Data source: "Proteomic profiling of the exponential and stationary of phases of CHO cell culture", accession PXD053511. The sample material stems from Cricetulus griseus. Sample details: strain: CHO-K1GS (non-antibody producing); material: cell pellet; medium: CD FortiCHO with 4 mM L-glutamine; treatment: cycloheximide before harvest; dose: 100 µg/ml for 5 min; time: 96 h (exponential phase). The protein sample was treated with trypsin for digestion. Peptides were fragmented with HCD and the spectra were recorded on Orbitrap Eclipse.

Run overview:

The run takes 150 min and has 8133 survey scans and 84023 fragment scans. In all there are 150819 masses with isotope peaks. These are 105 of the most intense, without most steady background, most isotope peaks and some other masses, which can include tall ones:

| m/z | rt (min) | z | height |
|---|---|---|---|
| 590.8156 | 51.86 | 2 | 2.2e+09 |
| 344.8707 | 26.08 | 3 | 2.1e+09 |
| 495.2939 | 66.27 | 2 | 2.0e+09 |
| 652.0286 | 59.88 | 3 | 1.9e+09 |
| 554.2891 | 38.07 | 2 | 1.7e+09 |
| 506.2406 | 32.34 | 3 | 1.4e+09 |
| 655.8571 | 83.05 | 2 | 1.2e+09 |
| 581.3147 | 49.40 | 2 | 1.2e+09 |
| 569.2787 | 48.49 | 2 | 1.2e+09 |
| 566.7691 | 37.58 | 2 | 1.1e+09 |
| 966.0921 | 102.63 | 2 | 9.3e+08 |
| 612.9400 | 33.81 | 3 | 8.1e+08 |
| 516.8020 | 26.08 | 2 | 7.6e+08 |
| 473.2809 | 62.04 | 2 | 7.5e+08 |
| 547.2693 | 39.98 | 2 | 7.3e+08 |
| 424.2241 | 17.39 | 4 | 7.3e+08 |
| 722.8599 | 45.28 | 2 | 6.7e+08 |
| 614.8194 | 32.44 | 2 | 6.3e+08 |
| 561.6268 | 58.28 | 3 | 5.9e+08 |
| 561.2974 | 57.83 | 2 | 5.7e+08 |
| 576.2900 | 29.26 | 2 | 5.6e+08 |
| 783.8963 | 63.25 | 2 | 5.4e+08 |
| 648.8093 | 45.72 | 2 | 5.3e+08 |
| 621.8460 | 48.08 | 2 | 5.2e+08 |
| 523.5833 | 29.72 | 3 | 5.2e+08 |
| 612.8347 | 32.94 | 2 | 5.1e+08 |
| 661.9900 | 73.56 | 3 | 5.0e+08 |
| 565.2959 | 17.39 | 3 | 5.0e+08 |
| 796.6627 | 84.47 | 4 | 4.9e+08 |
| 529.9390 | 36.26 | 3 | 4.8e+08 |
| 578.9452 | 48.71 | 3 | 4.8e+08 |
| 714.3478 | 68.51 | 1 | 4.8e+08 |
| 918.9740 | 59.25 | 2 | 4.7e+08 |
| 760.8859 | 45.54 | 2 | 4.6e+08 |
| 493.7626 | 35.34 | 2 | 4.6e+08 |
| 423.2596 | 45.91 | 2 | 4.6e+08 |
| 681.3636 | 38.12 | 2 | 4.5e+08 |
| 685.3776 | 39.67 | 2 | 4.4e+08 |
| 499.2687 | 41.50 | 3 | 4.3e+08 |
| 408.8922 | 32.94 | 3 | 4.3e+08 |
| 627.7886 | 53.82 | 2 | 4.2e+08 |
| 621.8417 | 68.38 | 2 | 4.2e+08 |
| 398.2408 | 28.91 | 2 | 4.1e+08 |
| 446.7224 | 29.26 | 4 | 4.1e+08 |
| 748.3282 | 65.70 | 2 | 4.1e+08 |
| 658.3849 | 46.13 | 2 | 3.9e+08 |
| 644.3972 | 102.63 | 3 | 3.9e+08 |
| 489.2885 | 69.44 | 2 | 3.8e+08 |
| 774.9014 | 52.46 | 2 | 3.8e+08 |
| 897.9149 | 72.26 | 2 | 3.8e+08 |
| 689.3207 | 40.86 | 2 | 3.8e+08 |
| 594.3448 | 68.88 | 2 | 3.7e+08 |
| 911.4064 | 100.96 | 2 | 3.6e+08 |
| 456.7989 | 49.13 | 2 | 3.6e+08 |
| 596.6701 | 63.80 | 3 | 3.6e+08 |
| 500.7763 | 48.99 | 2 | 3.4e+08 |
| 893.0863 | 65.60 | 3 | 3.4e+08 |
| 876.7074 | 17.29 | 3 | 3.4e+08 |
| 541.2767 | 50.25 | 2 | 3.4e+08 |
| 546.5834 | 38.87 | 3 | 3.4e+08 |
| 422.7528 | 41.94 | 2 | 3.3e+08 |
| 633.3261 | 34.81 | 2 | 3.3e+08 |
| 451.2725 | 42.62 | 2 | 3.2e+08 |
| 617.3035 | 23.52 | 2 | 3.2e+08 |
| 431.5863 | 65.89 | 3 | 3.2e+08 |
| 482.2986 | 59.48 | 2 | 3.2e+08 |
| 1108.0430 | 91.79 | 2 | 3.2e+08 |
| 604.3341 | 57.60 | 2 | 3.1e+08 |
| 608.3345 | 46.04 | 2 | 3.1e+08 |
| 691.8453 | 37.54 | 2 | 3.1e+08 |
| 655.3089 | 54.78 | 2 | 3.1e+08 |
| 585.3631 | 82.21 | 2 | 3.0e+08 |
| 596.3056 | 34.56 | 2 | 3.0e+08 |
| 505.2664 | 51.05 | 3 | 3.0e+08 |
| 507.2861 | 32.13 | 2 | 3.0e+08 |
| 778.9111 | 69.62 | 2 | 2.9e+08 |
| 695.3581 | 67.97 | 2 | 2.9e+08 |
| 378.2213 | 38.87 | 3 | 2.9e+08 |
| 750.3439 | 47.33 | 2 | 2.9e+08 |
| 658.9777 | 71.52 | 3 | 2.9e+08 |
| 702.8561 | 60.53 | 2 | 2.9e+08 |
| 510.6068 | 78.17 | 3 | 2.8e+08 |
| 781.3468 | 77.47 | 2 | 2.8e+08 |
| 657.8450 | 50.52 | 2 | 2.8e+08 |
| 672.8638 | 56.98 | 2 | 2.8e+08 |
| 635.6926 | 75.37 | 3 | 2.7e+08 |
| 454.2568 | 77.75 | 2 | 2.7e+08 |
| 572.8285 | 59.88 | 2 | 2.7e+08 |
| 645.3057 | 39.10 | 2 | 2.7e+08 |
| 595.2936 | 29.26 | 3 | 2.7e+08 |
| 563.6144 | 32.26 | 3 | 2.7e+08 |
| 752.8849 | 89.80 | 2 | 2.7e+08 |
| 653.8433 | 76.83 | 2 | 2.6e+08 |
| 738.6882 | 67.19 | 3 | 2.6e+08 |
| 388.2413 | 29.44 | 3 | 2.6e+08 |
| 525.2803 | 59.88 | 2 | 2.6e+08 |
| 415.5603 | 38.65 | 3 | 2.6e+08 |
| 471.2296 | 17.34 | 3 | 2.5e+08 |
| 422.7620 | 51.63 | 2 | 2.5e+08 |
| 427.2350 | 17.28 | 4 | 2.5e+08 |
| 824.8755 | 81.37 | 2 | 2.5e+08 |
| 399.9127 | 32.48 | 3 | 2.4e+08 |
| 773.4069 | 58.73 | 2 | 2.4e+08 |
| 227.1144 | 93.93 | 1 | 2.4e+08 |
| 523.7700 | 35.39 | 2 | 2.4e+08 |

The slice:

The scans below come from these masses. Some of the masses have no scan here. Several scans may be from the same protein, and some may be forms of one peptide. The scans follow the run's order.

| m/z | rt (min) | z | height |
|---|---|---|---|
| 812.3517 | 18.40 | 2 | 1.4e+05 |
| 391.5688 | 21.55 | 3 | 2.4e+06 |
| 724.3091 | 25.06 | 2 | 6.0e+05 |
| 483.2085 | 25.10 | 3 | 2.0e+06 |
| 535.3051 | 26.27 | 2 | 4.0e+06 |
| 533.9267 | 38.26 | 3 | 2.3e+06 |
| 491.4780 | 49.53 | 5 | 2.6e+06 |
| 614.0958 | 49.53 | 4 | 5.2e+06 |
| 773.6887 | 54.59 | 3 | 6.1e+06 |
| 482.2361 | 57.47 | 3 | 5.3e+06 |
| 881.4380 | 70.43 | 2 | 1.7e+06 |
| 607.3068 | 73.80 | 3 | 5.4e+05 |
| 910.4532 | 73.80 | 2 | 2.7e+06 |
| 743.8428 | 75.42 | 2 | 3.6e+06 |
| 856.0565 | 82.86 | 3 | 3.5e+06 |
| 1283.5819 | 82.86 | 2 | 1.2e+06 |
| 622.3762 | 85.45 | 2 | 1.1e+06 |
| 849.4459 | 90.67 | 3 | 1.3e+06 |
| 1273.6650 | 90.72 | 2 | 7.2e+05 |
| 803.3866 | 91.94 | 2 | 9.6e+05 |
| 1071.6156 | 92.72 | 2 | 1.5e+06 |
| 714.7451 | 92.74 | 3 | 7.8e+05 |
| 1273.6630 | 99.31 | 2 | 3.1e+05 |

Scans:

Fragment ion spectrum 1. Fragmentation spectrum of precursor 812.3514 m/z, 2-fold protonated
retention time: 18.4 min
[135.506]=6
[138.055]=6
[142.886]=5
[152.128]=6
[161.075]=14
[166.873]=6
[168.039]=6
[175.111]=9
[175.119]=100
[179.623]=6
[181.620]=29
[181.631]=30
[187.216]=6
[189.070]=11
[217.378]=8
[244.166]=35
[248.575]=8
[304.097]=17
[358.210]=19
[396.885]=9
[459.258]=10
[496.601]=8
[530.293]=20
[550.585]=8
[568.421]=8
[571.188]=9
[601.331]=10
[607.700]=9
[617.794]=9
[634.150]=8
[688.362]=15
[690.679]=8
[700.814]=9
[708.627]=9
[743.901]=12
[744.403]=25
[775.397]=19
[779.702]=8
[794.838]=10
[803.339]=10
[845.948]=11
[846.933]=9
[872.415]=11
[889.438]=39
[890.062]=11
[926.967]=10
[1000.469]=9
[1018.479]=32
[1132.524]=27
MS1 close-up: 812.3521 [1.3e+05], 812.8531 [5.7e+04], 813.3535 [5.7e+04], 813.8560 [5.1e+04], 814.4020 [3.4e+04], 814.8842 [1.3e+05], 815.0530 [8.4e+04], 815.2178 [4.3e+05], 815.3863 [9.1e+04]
Interpretation: GMDSTNENSSAATNPK
Confidence: firm
Explained peaks: 161.075 = a2, 189.070 = b2, 244.166 = y2, 304.097 = b3, 358.210 = y3, 459.258 = y4, 530.293 = y5, 601.331 = y6, 688.362 = y7, 775.397 = y8, 803.339 = precursor-H2O++, 872.415 = y9-NH3, 889.438 = y9, 1000.469 = y10-H2O, 1018.479 = y10, 1132.524 = y11

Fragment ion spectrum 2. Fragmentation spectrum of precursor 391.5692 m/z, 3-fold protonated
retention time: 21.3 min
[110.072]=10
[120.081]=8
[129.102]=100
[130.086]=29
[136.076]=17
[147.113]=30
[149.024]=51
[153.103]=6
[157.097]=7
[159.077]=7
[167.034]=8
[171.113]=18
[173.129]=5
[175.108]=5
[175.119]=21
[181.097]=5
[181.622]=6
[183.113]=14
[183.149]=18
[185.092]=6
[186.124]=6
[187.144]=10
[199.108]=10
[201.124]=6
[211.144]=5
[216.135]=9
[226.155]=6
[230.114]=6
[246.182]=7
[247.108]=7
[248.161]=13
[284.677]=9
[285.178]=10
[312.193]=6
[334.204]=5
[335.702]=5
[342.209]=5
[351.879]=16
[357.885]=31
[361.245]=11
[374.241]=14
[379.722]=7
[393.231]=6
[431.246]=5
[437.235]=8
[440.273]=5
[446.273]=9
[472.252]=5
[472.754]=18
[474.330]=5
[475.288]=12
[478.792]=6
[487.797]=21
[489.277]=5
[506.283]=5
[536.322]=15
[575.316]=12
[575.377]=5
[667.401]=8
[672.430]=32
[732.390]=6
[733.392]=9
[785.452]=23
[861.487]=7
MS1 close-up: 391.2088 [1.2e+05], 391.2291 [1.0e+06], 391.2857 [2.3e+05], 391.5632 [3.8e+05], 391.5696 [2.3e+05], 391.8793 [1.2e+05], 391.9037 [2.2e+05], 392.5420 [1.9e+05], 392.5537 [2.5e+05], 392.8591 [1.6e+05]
Interpretation: TPSSKPTILTK
Confidence: firm
Explained peaks: 129.102 = y1-H2O, 130.086 = y1-NH3, 147.113 = y1, 171.113 = a2, 181.097 = b2-H2O, 199.108 = b2, 248.161 = y2, 357.885 = y10+++, 361.245 = y3, 474.330 = y4, 478.792 = y9-H2O++, 487.797 = y9++, 536.322 = y10++, 575.377 = y5, 672.430 = y6
Further peaks fit a co-eluting peptide: TPIKDAATGAVK (3+, m/z 391.23): 246.182 = y2, 312.193 = b3, 374.241 = y4, 475.288 = y5, 732.390 = y8

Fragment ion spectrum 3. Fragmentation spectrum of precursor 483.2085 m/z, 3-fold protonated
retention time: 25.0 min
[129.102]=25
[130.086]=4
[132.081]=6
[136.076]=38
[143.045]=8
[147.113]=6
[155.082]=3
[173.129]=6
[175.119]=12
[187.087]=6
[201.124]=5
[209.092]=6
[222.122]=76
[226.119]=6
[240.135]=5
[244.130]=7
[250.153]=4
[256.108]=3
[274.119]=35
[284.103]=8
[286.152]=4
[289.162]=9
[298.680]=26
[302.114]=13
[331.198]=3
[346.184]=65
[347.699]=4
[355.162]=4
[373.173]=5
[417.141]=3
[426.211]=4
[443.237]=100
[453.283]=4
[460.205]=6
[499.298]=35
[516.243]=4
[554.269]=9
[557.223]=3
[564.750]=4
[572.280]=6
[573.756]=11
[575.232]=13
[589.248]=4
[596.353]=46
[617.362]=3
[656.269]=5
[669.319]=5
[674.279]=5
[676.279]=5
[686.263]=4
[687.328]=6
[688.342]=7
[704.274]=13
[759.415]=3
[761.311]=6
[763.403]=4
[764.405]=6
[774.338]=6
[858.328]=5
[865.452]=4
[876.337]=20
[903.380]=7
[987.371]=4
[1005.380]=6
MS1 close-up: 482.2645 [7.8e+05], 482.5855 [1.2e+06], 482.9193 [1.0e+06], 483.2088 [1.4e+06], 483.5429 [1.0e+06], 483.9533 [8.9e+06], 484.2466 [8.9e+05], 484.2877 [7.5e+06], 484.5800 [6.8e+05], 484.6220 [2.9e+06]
Interpretation: DWDKESDEPGGGR
Confidence: firm
Explained peaks: 155.082 = internal PG, 175.119 = y1, 222.122 = y5++, 244.130 = internal DK, 274.119 = a2, 284.103 = b2-H2O, 289.162 = y3, 302.114 = b2, 346.184 = y4, 355.162 = internal DKE-H2O, 373.173 = internal DKE, 417.141 = b3, 426.211 = y5-NH3, 443.237 = y5, 460.205 = internal DKES, 516.243 = y10++, 554.269 = y6-H2O, 564.750 = y11-H2O++, 572.280 = y6, 573.756 = y11++, 656.269 = b5-H2O, 674.279 = b5, 761.311 = b6, 774.338 = y8, 858.328 = b7-H2O, 876.337 = b7, 903.380 = y9, 987.371 = b8-H2O, 1005.380 = b8
Further peaks fit a co-eluting peptide: EKVDSQYPPVQR (3+, m/z 482.59): 499.298 = y4, 596.353 = y5, 687.328 = b6, 759.415 = y6

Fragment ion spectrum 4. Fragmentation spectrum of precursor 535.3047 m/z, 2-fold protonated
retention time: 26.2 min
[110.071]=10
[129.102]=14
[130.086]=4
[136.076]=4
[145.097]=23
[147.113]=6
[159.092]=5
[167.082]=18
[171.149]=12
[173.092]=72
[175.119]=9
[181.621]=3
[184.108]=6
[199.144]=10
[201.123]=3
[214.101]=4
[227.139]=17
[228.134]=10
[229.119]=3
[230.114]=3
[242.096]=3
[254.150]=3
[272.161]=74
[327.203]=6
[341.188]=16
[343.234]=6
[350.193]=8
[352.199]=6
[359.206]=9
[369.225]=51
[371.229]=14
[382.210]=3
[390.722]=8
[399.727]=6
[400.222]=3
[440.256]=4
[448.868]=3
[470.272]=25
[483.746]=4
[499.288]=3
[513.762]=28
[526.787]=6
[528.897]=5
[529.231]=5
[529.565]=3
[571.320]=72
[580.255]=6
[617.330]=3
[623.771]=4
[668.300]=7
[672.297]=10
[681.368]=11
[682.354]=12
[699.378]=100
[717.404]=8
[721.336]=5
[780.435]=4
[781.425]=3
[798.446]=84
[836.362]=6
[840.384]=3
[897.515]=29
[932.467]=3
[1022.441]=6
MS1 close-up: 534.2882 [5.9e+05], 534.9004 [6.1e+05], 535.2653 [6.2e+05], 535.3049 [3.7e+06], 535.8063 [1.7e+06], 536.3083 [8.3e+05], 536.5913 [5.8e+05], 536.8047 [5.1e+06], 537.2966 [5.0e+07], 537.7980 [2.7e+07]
Interpretation: TAVVQTTPPR
Confidence: firm
Explained peaks: 145.097 = a2, 171.149 = internal VV-CO, 173.092 = b2, 175.119 = y1, 199.144 = internal VV, 228.134 = internal VQ, 230.114 = internal QT, 254.150 = b3-H2O, 272.161 = b3, 327.203 = internal VVQ, 341.188 = y6-H2O++, 343.234 = a4, 350.193 = y6++, 352.199 = y3-NH3, 369.225 = y3, 371.229 = b4, 390.722 = y7-H2O++, 399.727 = y7++, 440.256 = y8-H2O++, 470.272 = y4, 499.288 = b5, 526.787 = precursor-NH3++, 571.320 = y5, 681.368 = y6-H2O, 682.354 = y6-NH3, 699.378 = y6, 781.425 = y7-NH3, 897.515 = y8

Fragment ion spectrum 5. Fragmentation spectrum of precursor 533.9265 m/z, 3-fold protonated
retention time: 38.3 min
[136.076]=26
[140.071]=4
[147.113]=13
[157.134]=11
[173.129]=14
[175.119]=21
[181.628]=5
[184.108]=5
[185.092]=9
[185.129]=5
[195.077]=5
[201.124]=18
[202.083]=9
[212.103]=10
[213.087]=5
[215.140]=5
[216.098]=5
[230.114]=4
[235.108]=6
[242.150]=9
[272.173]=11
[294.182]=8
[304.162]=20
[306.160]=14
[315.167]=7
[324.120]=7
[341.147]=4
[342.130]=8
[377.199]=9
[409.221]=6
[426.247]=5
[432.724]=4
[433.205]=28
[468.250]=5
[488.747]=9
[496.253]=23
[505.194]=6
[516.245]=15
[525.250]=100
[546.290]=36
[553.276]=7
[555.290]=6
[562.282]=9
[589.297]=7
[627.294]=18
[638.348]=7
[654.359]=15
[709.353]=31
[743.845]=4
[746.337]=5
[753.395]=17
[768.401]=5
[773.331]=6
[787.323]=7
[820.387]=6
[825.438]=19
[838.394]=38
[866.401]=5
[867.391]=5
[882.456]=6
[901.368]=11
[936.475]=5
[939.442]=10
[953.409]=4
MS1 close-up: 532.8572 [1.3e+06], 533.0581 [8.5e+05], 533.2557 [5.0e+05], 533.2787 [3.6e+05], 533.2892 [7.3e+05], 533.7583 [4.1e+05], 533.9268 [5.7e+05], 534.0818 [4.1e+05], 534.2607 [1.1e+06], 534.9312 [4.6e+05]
Interpretation: IKELSQGGC(cam)MSSFR
Confidence: good
Explained peaks: 175.119 = y1, 409.221 = y3, 496.253 = y4, 627.294 = y5, 743.845 = y13++, 787.323 = y6, 901.368 = y8

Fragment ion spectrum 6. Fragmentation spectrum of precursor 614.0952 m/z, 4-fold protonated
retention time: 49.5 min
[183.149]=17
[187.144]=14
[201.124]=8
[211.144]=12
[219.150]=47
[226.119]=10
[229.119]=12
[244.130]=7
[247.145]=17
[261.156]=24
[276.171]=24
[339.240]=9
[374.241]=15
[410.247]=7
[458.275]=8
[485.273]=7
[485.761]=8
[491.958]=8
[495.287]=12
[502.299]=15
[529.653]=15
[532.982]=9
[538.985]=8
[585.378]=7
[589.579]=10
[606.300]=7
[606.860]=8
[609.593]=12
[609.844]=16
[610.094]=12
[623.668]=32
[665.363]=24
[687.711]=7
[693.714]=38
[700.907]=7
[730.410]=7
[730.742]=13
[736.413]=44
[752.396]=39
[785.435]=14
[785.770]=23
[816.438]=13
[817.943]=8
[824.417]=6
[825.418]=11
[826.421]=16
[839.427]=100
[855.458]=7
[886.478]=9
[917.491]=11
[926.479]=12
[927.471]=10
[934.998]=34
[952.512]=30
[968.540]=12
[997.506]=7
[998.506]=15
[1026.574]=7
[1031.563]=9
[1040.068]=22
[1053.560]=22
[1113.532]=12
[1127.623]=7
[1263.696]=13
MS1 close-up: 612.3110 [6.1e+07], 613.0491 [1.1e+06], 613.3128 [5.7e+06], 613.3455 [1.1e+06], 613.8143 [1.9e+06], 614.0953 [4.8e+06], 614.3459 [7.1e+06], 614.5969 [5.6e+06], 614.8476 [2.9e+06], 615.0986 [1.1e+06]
Interpretation: VFKPLPHENKPLTLSSYQINK
Confidence: firm
Explained peaks: 183.149 = internal PL-CO, 201.124 = internal LS, 211.144 = internal PL, 219.150 = a2, 244.130 = y2-NH3, 247.145 = b2, 261.156 = y2, 276.171 = internal FK, 339.240 = internal KPL, 374.241 = y3, 410.247 = b7++, 485.273 = y4-NH3, 502.299 = y4, 538.985 = b14+++, 585.378 = b5, 606.300 = internal PHENK, 609.593 = precursor-H2O++++, 609.844 = precursor-NH3++++, 610.094 = precursor-NH3++++ iso1, 623.668 = y16+++, 665.363 = y5, 693.714 = y18+++, 700.907 = b12++, 736.413 = y19+++, 752.396 = y6, 785.435 = y20+++, 785.770 = y20+++ iso1, 817.943 = y14++, 839.427 = y7, 886.478 = y15++, 926.479 = y16-NH3++, 934.998 = y16++, 952.512 = y8, 1031.563 = b18-H2O++, 1040.068 = y18++, 1053.560 = y9, 1263.696 = y11

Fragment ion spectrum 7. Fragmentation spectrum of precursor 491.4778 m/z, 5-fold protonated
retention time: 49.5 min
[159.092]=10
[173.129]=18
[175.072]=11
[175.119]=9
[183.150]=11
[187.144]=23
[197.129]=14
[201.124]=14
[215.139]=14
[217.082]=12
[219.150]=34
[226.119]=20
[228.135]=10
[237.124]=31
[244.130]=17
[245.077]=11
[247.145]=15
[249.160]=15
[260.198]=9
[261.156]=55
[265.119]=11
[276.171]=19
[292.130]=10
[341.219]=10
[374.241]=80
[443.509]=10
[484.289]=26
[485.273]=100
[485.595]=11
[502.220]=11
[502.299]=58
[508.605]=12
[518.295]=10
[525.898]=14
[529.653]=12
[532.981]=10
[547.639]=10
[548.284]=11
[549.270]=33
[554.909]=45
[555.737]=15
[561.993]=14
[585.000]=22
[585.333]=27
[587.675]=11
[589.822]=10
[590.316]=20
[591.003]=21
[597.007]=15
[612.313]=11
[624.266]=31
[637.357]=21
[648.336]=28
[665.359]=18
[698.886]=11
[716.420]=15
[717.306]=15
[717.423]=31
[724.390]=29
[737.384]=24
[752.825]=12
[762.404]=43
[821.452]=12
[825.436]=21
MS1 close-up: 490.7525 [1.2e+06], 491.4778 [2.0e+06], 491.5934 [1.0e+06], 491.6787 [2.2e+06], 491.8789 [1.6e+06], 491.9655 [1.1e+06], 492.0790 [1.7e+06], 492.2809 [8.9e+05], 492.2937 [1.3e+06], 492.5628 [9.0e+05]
The same neutral mass as scan 6, at another charge and at about the same time. The peaks in common include scan 6's b2, y2, y3, y4 and y5.
Interpretation: VFKPLPHENKPLTLSSYQINK
Confidence: good
Explained peaks: 219.150 = a2, 228.135 = b4-NH3++, 244.130 = y2-NH3, 247.145 = b2, 261.156 = y2, 374.241 = y3, 484.289 = y4-H2O, 485.273 = y4-NH3, 502.299 = y4, 597.007 = b16+++, 648.336 = y5-NH3, 665.359 = y5

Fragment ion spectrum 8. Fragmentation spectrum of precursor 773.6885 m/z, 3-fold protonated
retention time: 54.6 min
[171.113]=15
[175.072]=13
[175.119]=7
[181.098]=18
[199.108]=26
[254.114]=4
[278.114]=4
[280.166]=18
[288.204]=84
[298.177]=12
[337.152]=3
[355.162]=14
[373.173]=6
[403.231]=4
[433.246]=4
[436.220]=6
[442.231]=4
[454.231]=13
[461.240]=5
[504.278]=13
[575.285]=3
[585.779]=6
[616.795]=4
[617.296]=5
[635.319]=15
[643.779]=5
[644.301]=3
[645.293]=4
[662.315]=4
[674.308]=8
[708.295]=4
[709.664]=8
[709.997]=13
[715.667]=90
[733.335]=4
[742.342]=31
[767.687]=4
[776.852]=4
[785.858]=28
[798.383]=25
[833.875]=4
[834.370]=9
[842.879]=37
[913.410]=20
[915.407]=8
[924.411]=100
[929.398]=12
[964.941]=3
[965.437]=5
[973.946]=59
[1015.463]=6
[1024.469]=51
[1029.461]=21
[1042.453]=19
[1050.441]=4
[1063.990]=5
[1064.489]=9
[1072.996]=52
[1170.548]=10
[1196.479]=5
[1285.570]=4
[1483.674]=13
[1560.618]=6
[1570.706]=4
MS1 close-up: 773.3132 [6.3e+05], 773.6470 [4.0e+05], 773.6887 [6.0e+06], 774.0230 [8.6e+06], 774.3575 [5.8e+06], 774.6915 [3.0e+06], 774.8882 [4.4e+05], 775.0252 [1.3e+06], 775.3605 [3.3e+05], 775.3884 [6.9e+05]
Interpretation: SSPTVYNSPTDKEDYMTDLR
Confidence: firm
Explained peaks: 171.113 = internal PT-CO, 175.072 = b2, 175.119 = y1, 181.098 = internal PT-H2O, 199.108 = internal PT, 254.114 = b3-H2O, 278.114 = internal YN, 280.166 = internal PTV-H2O, 288.204 = y2, 298.177 = internal PTV, 355.162 = b4-H2O, 373.173 = b4, 403.231 = y3, 442.231 = internal PTDK, 454.231 = b5-H2O, 461.240 = internal PTVY, 504.278 = y4, 575.285 = internal PTVYN, 585.779 = y9++, 617.296 = b6-H2O, 635.319 = y5, 662.315 = internal PTVYNS, 715.667 = y18+++, 733.335 = y12-H2O++, 742.342 = y12++, 767.687 = precursor-H2O+++, 776.852 = y13-H2O++, 785.858 = y13++, 798.383 = y6, 833.875 = b15-H2O++, 842.879 = b15++, 913.410 = y7, 924.411 = y15++, 964.941 = y16-H2O++, 965.437 = y16-NH3++, 973.946 = y16++, 1015.463 = y17-H2O++, 1024.469 = y17++, 1042.453 = y8, 1063.990 = y18-H2O++, 1064.489 = y18-NH3++, 1072.996 = y18++, 1170.548 = y9, 1285.570 = y10, 1483.674 = y12, 1570.706 = y13

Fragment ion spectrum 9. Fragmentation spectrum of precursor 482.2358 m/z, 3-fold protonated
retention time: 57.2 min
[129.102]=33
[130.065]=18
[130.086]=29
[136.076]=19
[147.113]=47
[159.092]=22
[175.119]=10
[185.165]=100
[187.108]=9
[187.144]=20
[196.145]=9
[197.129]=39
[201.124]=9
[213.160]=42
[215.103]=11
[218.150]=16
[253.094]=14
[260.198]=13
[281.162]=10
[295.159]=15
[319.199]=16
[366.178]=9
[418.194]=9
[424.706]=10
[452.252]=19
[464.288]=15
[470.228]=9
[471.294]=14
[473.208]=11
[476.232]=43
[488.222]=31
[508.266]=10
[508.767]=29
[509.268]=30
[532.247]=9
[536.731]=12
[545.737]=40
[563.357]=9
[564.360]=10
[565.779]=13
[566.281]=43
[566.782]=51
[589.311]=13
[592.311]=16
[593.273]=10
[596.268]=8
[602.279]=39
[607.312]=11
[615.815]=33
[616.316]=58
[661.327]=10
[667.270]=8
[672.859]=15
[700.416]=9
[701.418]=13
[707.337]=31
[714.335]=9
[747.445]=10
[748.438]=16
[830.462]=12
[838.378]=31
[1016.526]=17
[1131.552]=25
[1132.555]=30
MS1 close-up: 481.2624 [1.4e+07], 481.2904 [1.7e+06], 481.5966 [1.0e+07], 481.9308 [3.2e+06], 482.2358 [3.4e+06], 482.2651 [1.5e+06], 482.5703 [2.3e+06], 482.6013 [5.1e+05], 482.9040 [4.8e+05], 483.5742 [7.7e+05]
Interpretation: QLLDHMDSWTAK
Confidence: firm
Explained peaks: 129.102 = y1-H2O, 130.086 = y1-NH3, 147.113 = y1, 159.092 = imm W, 201.124 = y2-NH3, 218.150 = y2, 295.159 = b5-H2O++, 319.199 = y3, 366.178 = internal LDH, 418.194 = b7-H2O++, 452.252 = b4-H2O, 476.232 = precursor-H2O+++, 488.222 = y8++, 536.731 = y9-H2O++, 545.737 = y9++, 589.311 = b5-H2O, 592.311 = y5, 593.273 = y10-H2O++, 602.279 = y10++, 707.337 = y6, 838.378 = y7

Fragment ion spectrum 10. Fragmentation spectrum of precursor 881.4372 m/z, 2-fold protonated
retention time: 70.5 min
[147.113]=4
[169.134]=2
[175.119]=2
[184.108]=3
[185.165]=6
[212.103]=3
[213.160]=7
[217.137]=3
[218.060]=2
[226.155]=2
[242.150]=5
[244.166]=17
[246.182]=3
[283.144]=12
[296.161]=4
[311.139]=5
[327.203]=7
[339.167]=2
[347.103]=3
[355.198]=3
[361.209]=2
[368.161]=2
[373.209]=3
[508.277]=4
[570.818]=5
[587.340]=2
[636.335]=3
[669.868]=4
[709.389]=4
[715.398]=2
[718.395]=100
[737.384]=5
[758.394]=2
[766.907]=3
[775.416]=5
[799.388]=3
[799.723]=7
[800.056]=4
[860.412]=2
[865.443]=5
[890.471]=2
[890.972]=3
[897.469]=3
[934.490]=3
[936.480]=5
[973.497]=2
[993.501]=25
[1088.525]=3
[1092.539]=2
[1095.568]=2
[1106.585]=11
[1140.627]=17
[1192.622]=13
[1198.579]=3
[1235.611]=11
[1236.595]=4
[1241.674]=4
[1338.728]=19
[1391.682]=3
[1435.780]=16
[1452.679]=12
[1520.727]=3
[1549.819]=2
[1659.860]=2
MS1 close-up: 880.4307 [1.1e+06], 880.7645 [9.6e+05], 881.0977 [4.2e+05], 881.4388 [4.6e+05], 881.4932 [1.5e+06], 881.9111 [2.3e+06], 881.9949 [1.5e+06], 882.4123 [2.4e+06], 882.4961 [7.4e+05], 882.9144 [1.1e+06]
Interpretation: IQEGVFDINNEAN(deam)GIK
Confidence: tentative
Next best: IQEGVFDINN(deam)EANGIK (speculative); IQEGVFDIN(deam)NEANGIK (speculative)
Explained peaks (best match): 147.113 = y1, 242.150 = b2, 860.412 = y8, 973.497 = y9, 1088.525 = y10, 1391.682 = y13, 1520.727 = y14

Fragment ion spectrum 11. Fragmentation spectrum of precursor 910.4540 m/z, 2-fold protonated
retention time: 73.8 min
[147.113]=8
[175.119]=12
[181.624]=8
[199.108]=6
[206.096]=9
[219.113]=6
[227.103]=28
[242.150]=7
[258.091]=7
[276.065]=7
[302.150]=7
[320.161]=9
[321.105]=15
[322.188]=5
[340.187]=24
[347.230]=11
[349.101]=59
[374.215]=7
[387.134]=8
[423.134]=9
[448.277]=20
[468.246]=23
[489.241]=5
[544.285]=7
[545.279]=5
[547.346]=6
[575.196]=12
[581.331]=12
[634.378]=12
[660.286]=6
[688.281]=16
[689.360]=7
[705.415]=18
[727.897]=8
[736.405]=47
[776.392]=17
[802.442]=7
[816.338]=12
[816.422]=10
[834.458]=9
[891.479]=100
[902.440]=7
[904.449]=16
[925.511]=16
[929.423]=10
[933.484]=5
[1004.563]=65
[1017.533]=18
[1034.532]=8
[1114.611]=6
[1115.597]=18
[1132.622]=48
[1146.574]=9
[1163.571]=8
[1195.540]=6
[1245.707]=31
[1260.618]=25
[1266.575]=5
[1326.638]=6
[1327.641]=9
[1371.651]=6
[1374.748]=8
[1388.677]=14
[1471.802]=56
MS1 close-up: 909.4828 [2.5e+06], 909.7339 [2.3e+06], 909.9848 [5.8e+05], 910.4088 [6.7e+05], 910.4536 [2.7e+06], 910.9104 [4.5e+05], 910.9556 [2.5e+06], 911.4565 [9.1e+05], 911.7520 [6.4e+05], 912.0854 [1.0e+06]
Interpretation: MGC(cam)PELQIGEASVTSLK
Confidence: firm
Explained peaks: 147.113 = y1, 199.108 = internal PE-CO, 227.103 = internal PE, 242.150 = internal LQ, 258.091 = internal C(cam)P, 321.105 = a3, 340.187 = internal PEL, 347.230 = y3, 349.101 = b3, 387.134 = internal C(cam)PE, 448.277 = y4, 468.246 = internal PELQ, 547.346 = y5, 575.196 = b5, 581.331 = internal PELQI, 634.378 = y6, 660.286 = a6, 688.281 = b6, 705.415 = y7, 727.897 = y14-NH3++, 736.405 = y14++, 816.338 = b7, 816.422 = y15++, 834.458 = y8, 891.479 = y9, 929.423 = b8, 1004.563 = y10, 1114.611 = y11-H2O, 1115.597 = y11-NH3, 1132.622 = y11, 1245.707 = y12, 1374.748 = y13, 1471.802 = y14

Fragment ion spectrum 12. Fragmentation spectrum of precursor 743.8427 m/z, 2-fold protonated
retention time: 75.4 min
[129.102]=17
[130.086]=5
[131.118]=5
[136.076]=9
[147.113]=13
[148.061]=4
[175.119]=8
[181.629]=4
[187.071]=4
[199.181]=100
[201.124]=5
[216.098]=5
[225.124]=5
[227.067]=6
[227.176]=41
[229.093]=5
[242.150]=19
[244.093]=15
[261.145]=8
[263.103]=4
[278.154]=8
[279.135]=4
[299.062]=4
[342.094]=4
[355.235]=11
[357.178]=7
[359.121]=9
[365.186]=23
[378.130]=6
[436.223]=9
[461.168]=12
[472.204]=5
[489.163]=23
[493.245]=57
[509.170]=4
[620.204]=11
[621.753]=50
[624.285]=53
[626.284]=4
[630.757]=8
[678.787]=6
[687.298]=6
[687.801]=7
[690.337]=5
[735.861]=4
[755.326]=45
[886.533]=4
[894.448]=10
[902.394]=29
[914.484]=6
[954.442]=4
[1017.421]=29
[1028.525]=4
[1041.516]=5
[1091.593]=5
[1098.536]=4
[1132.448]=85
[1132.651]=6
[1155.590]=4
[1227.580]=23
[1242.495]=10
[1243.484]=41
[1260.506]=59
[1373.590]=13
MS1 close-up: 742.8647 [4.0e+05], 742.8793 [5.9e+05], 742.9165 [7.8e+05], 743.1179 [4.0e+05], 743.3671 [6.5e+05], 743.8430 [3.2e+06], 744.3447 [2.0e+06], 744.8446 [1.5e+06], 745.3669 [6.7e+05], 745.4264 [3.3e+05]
Interpretation: ILQDDFMMGASMK
Confidence: firm
Explained peaks: 129.102 = y1-H2O, 130.086 = y1-NH3, 147.113 = y1, 199.181 = a2, 216.098 = internal GAS, 227.176 = b2, 242.150 = internal LQ, 244.093 = internal QD, 263.103 = internal DF, 278.154 = y2, 355.235 = b3, 357.178 = internal LQD, 359.121 = internal QDD, 365.186 = y3, 378.130 = internal DDF, 436.223 = y4, 472.204 = internal LQDD, 493.245 = y5, 509.170 = internal DDFM, 621.753 = y11-H2O++, 624.285 = y6, 630.757 = y11++, 678.787 = y12-NH3++, 687.298 = y12++, 687.801 = y12++ iso1, 755.326 = y7, 902.394 = y8, 1017.421 = y9, 1132.448 = y10, 1242.495 = y11-H2O, 1243.484 = y11-NH3, 1260.506 = y11, 1373.590 = y12

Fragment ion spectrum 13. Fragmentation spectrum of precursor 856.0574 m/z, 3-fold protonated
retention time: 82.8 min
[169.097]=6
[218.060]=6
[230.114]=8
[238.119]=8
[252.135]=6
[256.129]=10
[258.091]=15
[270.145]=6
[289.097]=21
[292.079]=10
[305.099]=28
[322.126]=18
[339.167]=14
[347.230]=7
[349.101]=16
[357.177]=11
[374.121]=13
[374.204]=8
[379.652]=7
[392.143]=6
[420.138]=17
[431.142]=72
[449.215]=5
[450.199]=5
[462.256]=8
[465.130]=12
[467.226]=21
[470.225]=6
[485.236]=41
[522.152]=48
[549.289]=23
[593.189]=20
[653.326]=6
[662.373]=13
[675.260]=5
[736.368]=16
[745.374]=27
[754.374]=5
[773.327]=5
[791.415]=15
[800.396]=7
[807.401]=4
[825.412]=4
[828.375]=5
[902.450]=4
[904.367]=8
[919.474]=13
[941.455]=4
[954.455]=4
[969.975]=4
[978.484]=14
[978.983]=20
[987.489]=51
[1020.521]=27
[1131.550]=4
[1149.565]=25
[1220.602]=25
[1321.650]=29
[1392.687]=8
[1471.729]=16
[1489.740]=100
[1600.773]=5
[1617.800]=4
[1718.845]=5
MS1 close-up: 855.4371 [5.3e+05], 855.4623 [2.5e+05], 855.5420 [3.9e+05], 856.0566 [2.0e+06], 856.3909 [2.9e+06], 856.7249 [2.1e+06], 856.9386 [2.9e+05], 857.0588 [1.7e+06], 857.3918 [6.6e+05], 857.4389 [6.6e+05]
Interpretation: (ac)-MMC(cam)GAPSATQPATAETQEISDTVK
Confidence: firm
Explained peaks: 169.097 = internal AP, 218.060 = internal C(cam)G, 230.114 = internal TQ, 238.119 = internal APS-H2O, 252.135 = internal PAT-H2O, 256.129 = internal APS, 270.145 = internal PAT, 289.097 = internal C(cam)GA, 292.079 = internal MC(cam), 305.099 = b2, 347.230 = y3, 349.101 = internal MC(cam)G, 357.177 = internal PSAT, 420.138 = internal MC(cam)GA, 462.256 = y4, 465.130 = b3, 470.225 = internal PATAE, 485.236 = internal PSATQ, 522.152 = b4, 549.289 = y5, 593.189 = b5, 662.373 = y6, 736.368 = y14-H2O++, 745.374 = y14++, 791.415 = y7, 800.396 = y15-H2O++, 902.450 = y8-NH3, 919.474 = y8, 978.484 = y19-H2O++, 978.983 = y19-NH3++, 987.489 = y19++, 1020.521 = y9, 1149.565 = y10, 1220.602 = y11, 1321.650 = y12, 1392.687 = y13, 1471.729 = y14-H2O, 1489.740 = y14, 1600.773 = y15-NH3, 1617.800 = y15, 1718.845 = y16

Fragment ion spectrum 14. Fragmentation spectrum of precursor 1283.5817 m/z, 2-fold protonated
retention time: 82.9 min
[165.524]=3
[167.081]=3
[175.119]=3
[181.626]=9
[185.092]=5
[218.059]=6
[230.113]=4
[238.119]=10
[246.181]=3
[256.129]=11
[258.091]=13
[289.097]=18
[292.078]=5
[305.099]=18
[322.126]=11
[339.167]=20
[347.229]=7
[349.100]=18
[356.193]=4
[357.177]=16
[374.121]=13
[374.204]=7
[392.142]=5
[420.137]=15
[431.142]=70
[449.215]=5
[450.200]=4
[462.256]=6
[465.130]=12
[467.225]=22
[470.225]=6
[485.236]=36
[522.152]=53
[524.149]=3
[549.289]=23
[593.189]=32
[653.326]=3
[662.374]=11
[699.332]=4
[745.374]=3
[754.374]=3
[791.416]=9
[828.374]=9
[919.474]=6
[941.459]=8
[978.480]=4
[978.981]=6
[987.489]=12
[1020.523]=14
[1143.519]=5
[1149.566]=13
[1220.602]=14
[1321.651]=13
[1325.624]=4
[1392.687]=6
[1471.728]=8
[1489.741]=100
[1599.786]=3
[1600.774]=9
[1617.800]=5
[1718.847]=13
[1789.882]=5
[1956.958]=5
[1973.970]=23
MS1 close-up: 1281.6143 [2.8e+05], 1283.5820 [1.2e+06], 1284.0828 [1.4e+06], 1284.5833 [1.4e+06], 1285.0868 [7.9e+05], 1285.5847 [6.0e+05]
The same neutral mass as scan 13, at another charge and at about the same time. Shared peaks include that scan's y11, y12, y13, y14, y14++, y15, y16 and y19++.
Interpretation: (ac)-MMC(cam)GAPSATQPATAETQEISDTVK
Confidence: firm
Explained peaks: 167.081 = internal PS-H2O, 185.092 = internal PS, 218.059 = internal C(cam)G, 230.113 = internal TQ, 238.119 = internal APS-H2O, 246.181 = y2, 256.129 = internal APS, 289.097 = internal C(cam)GA, 292.078 = internal MC(cam), 305.099 = b2, 347.229 = y3, 349.100 = internal MC(cam)G, 357.177 = internal PSAT, 420.137 = internal MC(cam)GA, 462.256 = y4, 465.130 = b3, 470.225 = internal PATAE, 485.236 = internal PSATQ, 522.152 = b4, 549.289 = y5, 593.189 = b5, 662.374 = y6, 745.374 = y14++, 791.416 = y7, 919.474 = y8, 978.480 = y19-H2O++, 978.981 = y19-NH3++, 987.489 = y19++, 1020.523 = y9, 1149.566 = y10, 1220.602 = y11, 1321.651 = y12, 1392.687 = y13, 1471.728 = y14-H2O, 1489.741 = y14, 1599.786 = y15-H2O, 1600.774 = y15-NH3, 1617.800 = y15, 1718.847 = y16, 1789.882 = y17, 1956.958 = y19-NH3, 1973.970 = y19

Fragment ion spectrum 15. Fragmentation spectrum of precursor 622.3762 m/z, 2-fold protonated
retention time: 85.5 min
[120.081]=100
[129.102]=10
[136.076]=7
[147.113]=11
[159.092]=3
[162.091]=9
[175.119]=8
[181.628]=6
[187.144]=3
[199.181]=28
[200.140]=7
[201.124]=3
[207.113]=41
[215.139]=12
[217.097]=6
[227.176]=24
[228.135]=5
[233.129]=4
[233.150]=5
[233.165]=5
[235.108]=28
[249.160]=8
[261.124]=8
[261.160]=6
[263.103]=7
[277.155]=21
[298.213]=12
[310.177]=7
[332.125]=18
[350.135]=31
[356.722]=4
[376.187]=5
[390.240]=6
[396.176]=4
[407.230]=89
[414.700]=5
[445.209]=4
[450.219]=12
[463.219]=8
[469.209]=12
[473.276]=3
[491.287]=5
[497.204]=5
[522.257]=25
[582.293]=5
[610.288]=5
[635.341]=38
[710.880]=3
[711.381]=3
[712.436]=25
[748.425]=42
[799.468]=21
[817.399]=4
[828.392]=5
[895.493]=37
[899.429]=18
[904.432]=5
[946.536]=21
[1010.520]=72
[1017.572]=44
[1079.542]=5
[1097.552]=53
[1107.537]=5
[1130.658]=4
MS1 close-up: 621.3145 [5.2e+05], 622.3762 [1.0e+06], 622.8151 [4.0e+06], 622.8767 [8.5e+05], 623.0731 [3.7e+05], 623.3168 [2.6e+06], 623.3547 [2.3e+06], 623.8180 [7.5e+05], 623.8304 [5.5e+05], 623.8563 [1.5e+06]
Interpretation: ILAFSPVIIDR
Confidence: firm
Explained peaks: 120.081 = imm F, 175.119 = y1, 199.181 = a2, 227.176 = b2, 298.213 = b3, 356.722 = y6++, 712.436 = y6, 799.468 = y7, 946.536 = y8, 1017.572 = y9, 1130.658 = y10
Further peaks fit a co-eluting peptide: FSDFLLDPYK (2+, m/z 622.82): 147.113 = y1, 235.108 = b2, 310.177 = y2, 350.135 = b3, 407.230 = y3, 497.204 = b4, 522.257 = y4, 610.288 = b5, 635.341 = y5, 748.425 = y6, 895.493 = y7, 1010.520 = y8, 1097.552 = y9

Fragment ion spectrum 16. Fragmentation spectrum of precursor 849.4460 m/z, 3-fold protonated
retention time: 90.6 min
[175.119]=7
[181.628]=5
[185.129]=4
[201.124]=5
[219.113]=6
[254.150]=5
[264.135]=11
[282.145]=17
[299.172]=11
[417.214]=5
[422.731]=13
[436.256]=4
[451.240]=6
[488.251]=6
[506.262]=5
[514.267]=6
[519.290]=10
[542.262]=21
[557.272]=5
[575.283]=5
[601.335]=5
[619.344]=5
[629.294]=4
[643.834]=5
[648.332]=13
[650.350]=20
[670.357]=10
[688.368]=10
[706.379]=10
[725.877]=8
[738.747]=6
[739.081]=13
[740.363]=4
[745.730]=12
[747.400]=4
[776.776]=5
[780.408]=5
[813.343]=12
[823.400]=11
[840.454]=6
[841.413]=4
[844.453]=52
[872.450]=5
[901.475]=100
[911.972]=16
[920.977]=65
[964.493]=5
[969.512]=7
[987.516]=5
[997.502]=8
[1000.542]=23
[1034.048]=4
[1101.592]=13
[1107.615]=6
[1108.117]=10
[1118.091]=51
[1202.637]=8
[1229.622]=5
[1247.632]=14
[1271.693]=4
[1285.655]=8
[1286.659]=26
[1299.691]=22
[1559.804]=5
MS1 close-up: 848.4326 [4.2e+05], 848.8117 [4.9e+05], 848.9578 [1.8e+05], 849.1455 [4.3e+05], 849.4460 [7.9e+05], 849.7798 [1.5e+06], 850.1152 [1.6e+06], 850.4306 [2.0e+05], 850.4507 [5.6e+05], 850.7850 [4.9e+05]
Interpretation: LASFSLSPPSPYPTTVGPVESSGLR
Confidence: firm
Explained peaks: 175.119 = y1, 185.129 = b2, 201.124 = internal SL, 254.150 = b3-H2O, 264.135 = internal SPP-H2O, 282.145 = internal SPP, 422.731 = y8++, 451.240 = y9++, 488.251 = b5-H2O, 506.262 = b5, 519.290 = y5, 542.262 = internal PPSPY, 601.335 = b6-H2O, 619.344 = b6, 648.332 = y6, 650.350 = y13++, 688.368 = b7-H2O, 706.379 = b7, 747.400 = y7, 780.408 = y15++, 844.453 = y8, 872.450 = y17++, 901.475 = y9, 911.972 = y18-H2O++, 920.977 = y18++, 964.493 = y19++, 969.512 = b10-H2O, 987.516 = b10, 1000.542 = y10, 1101.592 = y11, 1202.637 = y12, 1229.622 = b12-H2O, 1247.632 = b12, 1299.691 = y13, 1559.804 = y15

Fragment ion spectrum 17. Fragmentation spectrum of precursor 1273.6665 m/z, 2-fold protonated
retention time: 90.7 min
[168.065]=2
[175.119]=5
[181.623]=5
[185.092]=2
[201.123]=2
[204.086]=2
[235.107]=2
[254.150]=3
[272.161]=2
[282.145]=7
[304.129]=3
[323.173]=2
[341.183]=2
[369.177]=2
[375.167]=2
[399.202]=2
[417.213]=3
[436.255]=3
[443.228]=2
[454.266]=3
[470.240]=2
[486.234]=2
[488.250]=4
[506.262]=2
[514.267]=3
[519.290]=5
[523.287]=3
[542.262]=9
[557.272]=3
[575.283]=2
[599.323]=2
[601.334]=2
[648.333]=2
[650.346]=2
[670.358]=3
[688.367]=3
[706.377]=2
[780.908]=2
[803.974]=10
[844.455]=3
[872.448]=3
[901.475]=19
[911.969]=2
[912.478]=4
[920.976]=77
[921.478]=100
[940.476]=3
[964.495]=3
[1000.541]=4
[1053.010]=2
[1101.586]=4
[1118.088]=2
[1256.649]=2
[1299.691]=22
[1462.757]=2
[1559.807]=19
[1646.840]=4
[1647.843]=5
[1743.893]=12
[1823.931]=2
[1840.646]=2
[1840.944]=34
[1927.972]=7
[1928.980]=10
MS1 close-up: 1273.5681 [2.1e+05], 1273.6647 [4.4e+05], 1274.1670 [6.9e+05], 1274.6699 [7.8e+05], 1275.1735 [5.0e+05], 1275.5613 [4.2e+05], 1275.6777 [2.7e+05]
Same neutral mass as scan 16, in a different charge state and at about the same time. The peaks in common include that scan's y10, y11, y13, y13++, y15, y17++, y18++ and y19++.
Interpretation: LASFSLSPPSPYPTTVGPVESSGLR
Confidence: firm
Explained peaks: 175.119 = y1, 185.092 = internal SP, 201.123 = internal SL, 235.107 = internal SF, 254.150 = b3-H2O, 272.161 = b3, 282.145 = internal SPP, 369.177 = internal SPPS, 488.250 = b5-H2O, 506.262 = b5, 519.290 = y5, 542.262 = internal PPSPY, 601.334 = b6-H2O, 648.333 = y6, 650.346 = y13++, 688.367 = b7-H2O, 706.377 = b7, 844.455 = y8, 872.448 = y17++, 901.475 = y9, 911.969 = y18-H2O++, 912.478 = y18-H2O++ iso1, 920.976 = y18++, 921.478 = y18++ iso1, 964.495 = y19++, 1000.541 = y10, 1101.586 = y11, 1299.691 = y13, 1462.757 = y14, 1559.807 = y15, 1646.840 = y16, 1647.843 = y16 iso1, 1743.893 = y17, 1823.931 = y18-NH3, 1840.944 = y18, 1927.972 = y19, 1928.980 = y19 iso1

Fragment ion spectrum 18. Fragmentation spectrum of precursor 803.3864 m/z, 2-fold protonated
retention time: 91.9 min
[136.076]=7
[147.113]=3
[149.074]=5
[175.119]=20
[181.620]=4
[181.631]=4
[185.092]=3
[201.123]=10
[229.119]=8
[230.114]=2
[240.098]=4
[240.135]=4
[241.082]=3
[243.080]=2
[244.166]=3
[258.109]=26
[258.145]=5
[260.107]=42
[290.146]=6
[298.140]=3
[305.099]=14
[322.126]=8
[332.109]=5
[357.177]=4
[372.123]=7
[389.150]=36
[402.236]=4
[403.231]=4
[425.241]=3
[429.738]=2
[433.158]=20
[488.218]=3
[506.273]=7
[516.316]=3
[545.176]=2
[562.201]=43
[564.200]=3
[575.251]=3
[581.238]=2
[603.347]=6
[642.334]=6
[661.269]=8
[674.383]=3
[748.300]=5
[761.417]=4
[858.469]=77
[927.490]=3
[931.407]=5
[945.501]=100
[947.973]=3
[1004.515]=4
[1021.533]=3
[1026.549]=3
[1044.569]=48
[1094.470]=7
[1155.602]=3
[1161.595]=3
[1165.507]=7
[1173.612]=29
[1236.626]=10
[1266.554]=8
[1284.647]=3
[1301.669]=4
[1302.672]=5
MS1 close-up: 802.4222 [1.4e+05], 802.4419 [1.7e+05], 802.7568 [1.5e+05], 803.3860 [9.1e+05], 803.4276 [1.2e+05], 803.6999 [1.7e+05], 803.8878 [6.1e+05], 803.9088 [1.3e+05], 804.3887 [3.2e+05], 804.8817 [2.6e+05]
Interpretation: (ac)-MMQEVSPSASLIDR
Confidence: firm
Explained peaks: 175.119 = y1, 185.092 = internal SP, 201.123 = internal SL, 230.114 = internal QE-CO, 240.098 = internal QE-H2O, 258.109 = internal QE, 260.107 = internal MQ, 290.146 = y2, 305.099 = b2, 357.177 = internal QEV, 389.150 = internal MQE, 403.231 = y3, 429.738 = y8++, 433.158 = b3, 488.218 = internal MQEV, 516.316 = y4, 545.176 = b4-NH3, 562.201 = b4, 603.347 = y5, 642.334 = y12-H2O++, 661.269 = b5, 674.383 = y6, 748.300 = b6, 761.417 = y7, 858.469 = y8, 927.490 = y9-H2O, 945.501 = y9, 1044.569 = y10, 1155.602 = y11-H2O, 1173.612 = y11, 1284.647 = y12-NH3, 1301.669 = y12, 1302.672 = y12 iso1
Further peaks fit a co-eluting peptide: DLLTAYYDVDYEK (2+, m/z 804.38): 147.113 = y1, 229.119 = b2, 931.407 = y7, 1094.470 = y8, 1165.507 = y9, 1266.554 = y10

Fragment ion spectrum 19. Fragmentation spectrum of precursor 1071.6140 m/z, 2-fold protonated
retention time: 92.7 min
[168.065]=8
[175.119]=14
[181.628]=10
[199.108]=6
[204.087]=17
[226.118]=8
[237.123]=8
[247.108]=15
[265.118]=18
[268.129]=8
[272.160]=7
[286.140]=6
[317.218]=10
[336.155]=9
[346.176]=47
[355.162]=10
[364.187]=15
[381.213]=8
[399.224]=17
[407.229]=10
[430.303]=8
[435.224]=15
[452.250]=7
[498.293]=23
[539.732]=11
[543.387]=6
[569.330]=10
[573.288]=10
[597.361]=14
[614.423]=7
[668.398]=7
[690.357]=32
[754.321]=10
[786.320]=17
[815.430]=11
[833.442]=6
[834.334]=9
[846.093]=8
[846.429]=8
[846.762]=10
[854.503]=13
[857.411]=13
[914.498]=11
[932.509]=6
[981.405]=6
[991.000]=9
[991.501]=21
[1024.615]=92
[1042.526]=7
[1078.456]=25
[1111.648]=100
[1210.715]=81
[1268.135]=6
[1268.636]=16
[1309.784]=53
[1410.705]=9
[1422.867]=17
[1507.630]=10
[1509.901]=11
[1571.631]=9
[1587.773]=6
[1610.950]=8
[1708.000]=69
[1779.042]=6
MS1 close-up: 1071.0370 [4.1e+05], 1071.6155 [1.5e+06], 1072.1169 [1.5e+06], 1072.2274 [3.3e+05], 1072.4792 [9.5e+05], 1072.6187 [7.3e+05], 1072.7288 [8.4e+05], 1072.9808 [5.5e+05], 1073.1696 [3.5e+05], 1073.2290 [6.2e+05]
Interpretation: YTVAPTSLVVSPGQQALLGLK
Confidence: firm
Explained peaks: 199.108 = internal PT, 237.123 = a2, 247.108 = b2-H2O, 265.118 = b2, 268.129 = internal PTS-H2O, 272.160 = internal TVA, 286.140 = internal PTS, 317.218 = y3, 346.176 = b3-H2O, 364.187 = b3, 399.224 = internal PTSL, 407.229 = a4, 430.303 = y4, 435.224 = b4, 498.293 = internal PTSLV, 543.387 = y5, 597.361 = internal PTSLVV, 614.423 = y6, 815.430 = b8-H2O, 833.442 = b8, 854.503 = y17++, 914.498 = b9-H2O, 932.509 = b9, 1024.615 = y10, 1111.648 = y11, 1210.715 = y12, 1309.784 = y13, 1422.867 = y14, 1509.901 = y15, 1610.950 = y16, 1708.000 = y17, 1779.042 = y18

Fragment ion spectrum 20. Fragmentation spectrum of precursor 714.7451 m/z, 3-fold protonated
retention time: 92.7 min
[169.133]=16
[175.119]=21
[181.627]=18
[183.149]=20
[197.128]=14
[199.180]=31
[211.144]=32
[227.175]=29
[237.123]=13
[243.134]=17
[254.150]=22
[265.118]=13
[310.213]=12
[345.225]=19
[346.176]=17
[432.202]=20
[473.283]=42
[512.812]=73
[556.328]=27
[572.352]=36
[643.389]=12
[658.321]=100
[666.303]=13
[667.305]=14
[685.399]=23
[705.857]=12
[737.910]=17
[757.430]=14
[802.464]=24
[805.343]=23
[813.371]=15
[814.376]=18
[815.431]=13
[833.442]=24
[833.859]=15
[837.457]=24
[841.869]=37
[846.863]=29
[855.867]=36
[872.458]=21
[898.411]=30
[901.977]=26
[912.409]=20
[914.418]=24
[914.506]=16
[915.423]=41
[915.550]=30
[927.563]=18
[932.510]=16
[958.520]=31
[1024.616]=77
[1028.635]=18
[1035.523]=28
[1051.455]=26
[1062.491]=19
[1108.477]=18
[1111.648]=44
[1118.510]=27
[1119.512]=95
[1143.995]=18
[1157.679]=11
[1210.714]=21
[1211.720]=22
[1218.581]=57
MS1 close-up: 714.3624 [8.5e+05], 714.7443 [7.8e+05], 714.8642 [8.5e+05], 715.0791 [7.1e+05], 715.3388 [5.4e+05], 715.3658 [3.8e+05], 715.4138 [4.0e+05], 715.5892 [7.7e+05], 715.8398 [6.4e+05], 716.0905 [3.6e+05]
Same neutral mass as scan 19, in a different charge state and at about the same time. Shared peaks include that scan's b2, b8, b9, y10, y11 and y12.
Interpretation: YTVAPTSLVVSPGQQALLGLK
Confidence: good
Explained peaks: 237.123 = a2, 265.118 = b2, 346.176 = b3-H2O, 512.812 = y10++, 556.328 = y11++, 815.431 = b8-H2O, 833.442 = b8, 914.506 = b9-H2O, 927.563 = y9, 932.510 = b9, 1024.616 = y10, 1111.648 = y11, 1210.714 = y12, 1211.720 = y12 iso1
Further peaks fit a co-eluting peptide: LPVGFTFSFPC(cam)R (2+, m/z 714.36): 175.119 = y1, 211.144 = b2, 310.213 = b3, 432.202 = y3, 666.303 = y5, 813.371 = y6, 914.418 = y7, 1118.510 = y9

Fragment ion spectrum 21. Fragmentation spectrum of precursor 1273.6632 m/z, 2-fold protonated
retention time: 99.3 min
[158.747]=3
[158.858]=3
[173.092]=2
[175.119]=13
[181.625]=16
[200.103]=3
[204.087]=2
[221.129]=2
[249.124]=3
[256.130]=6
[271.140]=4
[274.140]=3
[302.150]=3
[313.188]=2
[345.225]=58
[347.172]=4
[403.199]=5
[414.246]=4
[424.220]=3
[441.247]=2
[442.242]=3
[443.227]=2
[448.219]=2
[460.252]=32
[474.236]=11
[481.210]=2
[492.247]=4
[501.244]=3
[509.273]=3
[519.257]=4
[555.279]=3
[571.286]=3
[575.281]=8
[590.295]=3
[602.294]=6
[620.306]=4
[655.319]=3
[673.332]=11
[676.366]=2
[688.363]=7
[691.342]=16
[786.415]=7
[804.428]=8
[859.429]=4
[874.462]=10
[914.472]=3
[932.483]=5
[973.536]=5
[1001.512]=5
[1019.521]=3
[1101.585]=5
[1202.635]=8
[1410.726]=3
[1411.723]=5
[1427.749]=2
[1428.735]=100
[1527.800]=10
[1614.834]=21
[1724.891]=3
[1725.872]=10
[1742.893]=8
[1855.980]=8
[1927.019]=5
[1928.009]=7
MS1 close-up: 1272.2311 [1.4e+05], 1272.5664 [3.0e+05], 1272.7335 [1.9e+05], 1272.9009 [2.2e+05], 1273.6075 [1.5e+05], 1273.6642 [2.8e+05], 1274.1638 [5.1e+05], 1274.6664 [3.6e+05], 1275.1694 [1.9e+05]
The same neutral mass as scan 16, at another charge, but 9 min later. The peaks in common include scan 16's y1, y11 and y12.
Interpretation: LASFSLSPPSPYPTTVGPVESSGLR
Confidence: tentative
Explained peaks: 175.119 = y1, 345.225 = y3, 414.246 = y4-H2O, 688.363 = b7-H2O, 1101.585 = y11, 1202.635 = y12, 1725.872 = y17-H2O

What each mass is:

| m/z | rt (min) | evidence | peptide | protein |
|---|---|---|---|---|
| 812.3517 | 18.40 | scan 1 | GMDSTNENSSAATNPK | RRP15-like protein (G3GRE9) |
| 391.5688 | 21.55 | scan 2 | TPSSKPTILTK | RRP15-like protein (G3GRE9) |
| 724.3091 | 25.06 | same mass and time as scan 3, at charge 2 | DWDKESDEPGGGR | RRP15-like protein (G3GRE9) |
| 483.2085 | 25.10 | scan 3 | DWDKESDEPGGGR | RRP15-like protein (G3GRE9) |
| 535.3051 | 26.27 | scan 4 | TAVVQTTPPR | Tmem209 |
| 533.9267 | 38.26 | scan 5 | IKELSQGGC(cam)MSSFR | Tmem209 |
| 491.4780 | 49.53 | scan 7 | VFKPLPHENKPLTLSSYQINK | Cstb |
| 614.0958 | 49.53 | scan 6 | VFKPLPHENKPLTLSSYQINK | Cstb |
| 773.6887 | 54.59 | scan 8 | SSPTVYNSPTDKEDYMTDLR | Tmem209 |
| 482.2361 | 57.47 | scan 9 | QLLDHMDSWTAK | Tmem209 |
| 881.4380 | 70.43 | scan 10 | IQEGVFDINNEAN(deam)GIK (site uncertain) | Rab2a |
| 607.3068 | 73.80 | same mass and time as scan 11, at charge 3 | MGC(cam)PELQIGEASVTSLK | Tmem209 |
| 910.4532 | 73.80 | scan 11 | MGC(cam)PELQIGEASVTSLK | Tmem209 |
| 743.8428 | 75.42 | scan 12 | ILQDDFMMGASMK | RRP15-like protein (G3GRE9) |
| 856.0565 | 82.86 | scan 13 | (ac)-MMC(cam)GAPSATQPATAETQEISDTVK | Cstb |
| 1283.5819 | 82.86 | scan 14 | (ac)-MMC(cam)GAPSATQPATAETQEISDTVK | Cstb |
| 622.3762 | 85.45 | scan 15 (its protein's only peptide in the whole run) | ILAFSPVIIDR | Caspase recruitment domain-containing protein 19 (G3HP34) (rests on one peptide) |
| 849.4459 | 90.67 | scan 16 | LASFSLSPPSPYPTTVGPVESSGLR | Tmem209 |
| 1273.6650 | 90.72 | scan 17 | LASFSLSPPSPYPTTVGPVESSGLR | Tmem209 |
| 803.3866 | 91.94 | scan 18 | (ac)-MMQEVSPSASLIDR | Tmem209 |
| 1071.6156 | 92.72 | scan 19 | YTVAPTSLVVSPGQQALLGLK | Tmem209 |
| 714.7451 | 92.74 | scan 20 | YTVAPTSLVVSPGQQALLGLK | Tmem209 |
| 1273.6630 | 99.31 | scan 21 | LASFSLSPPSPYPTTVGPVESSGLR (uncertain) | Tmem209, if the peptide is right |

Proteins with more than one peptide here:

- Scans 1, 2, 3 and 12: 4 peptides of RRP15-like protein (I79_000094, G3GRE9). These scans cover residues 206-216, 318-333 and 349-374 of its 380 residues.
- Scans 4, 5, 8, 9, 11, 16, 17, 18, 19 and 20: 8 peptides of Transmembrane protein 209 (Tmem209, A0A8C2LGA6). These scans cover residues 1-14, 87-117, 191-215, 220-239, 326-337, 364-380 and 413-426 of its 560 residues. Scan 21 may belong here too.
- Scans 6, 7, 13 and 14: 2 peptides of Cystatin-B (Cstb, G3IKQ6). These scans cover residues 1-24 and 69-89 of its 98 residues.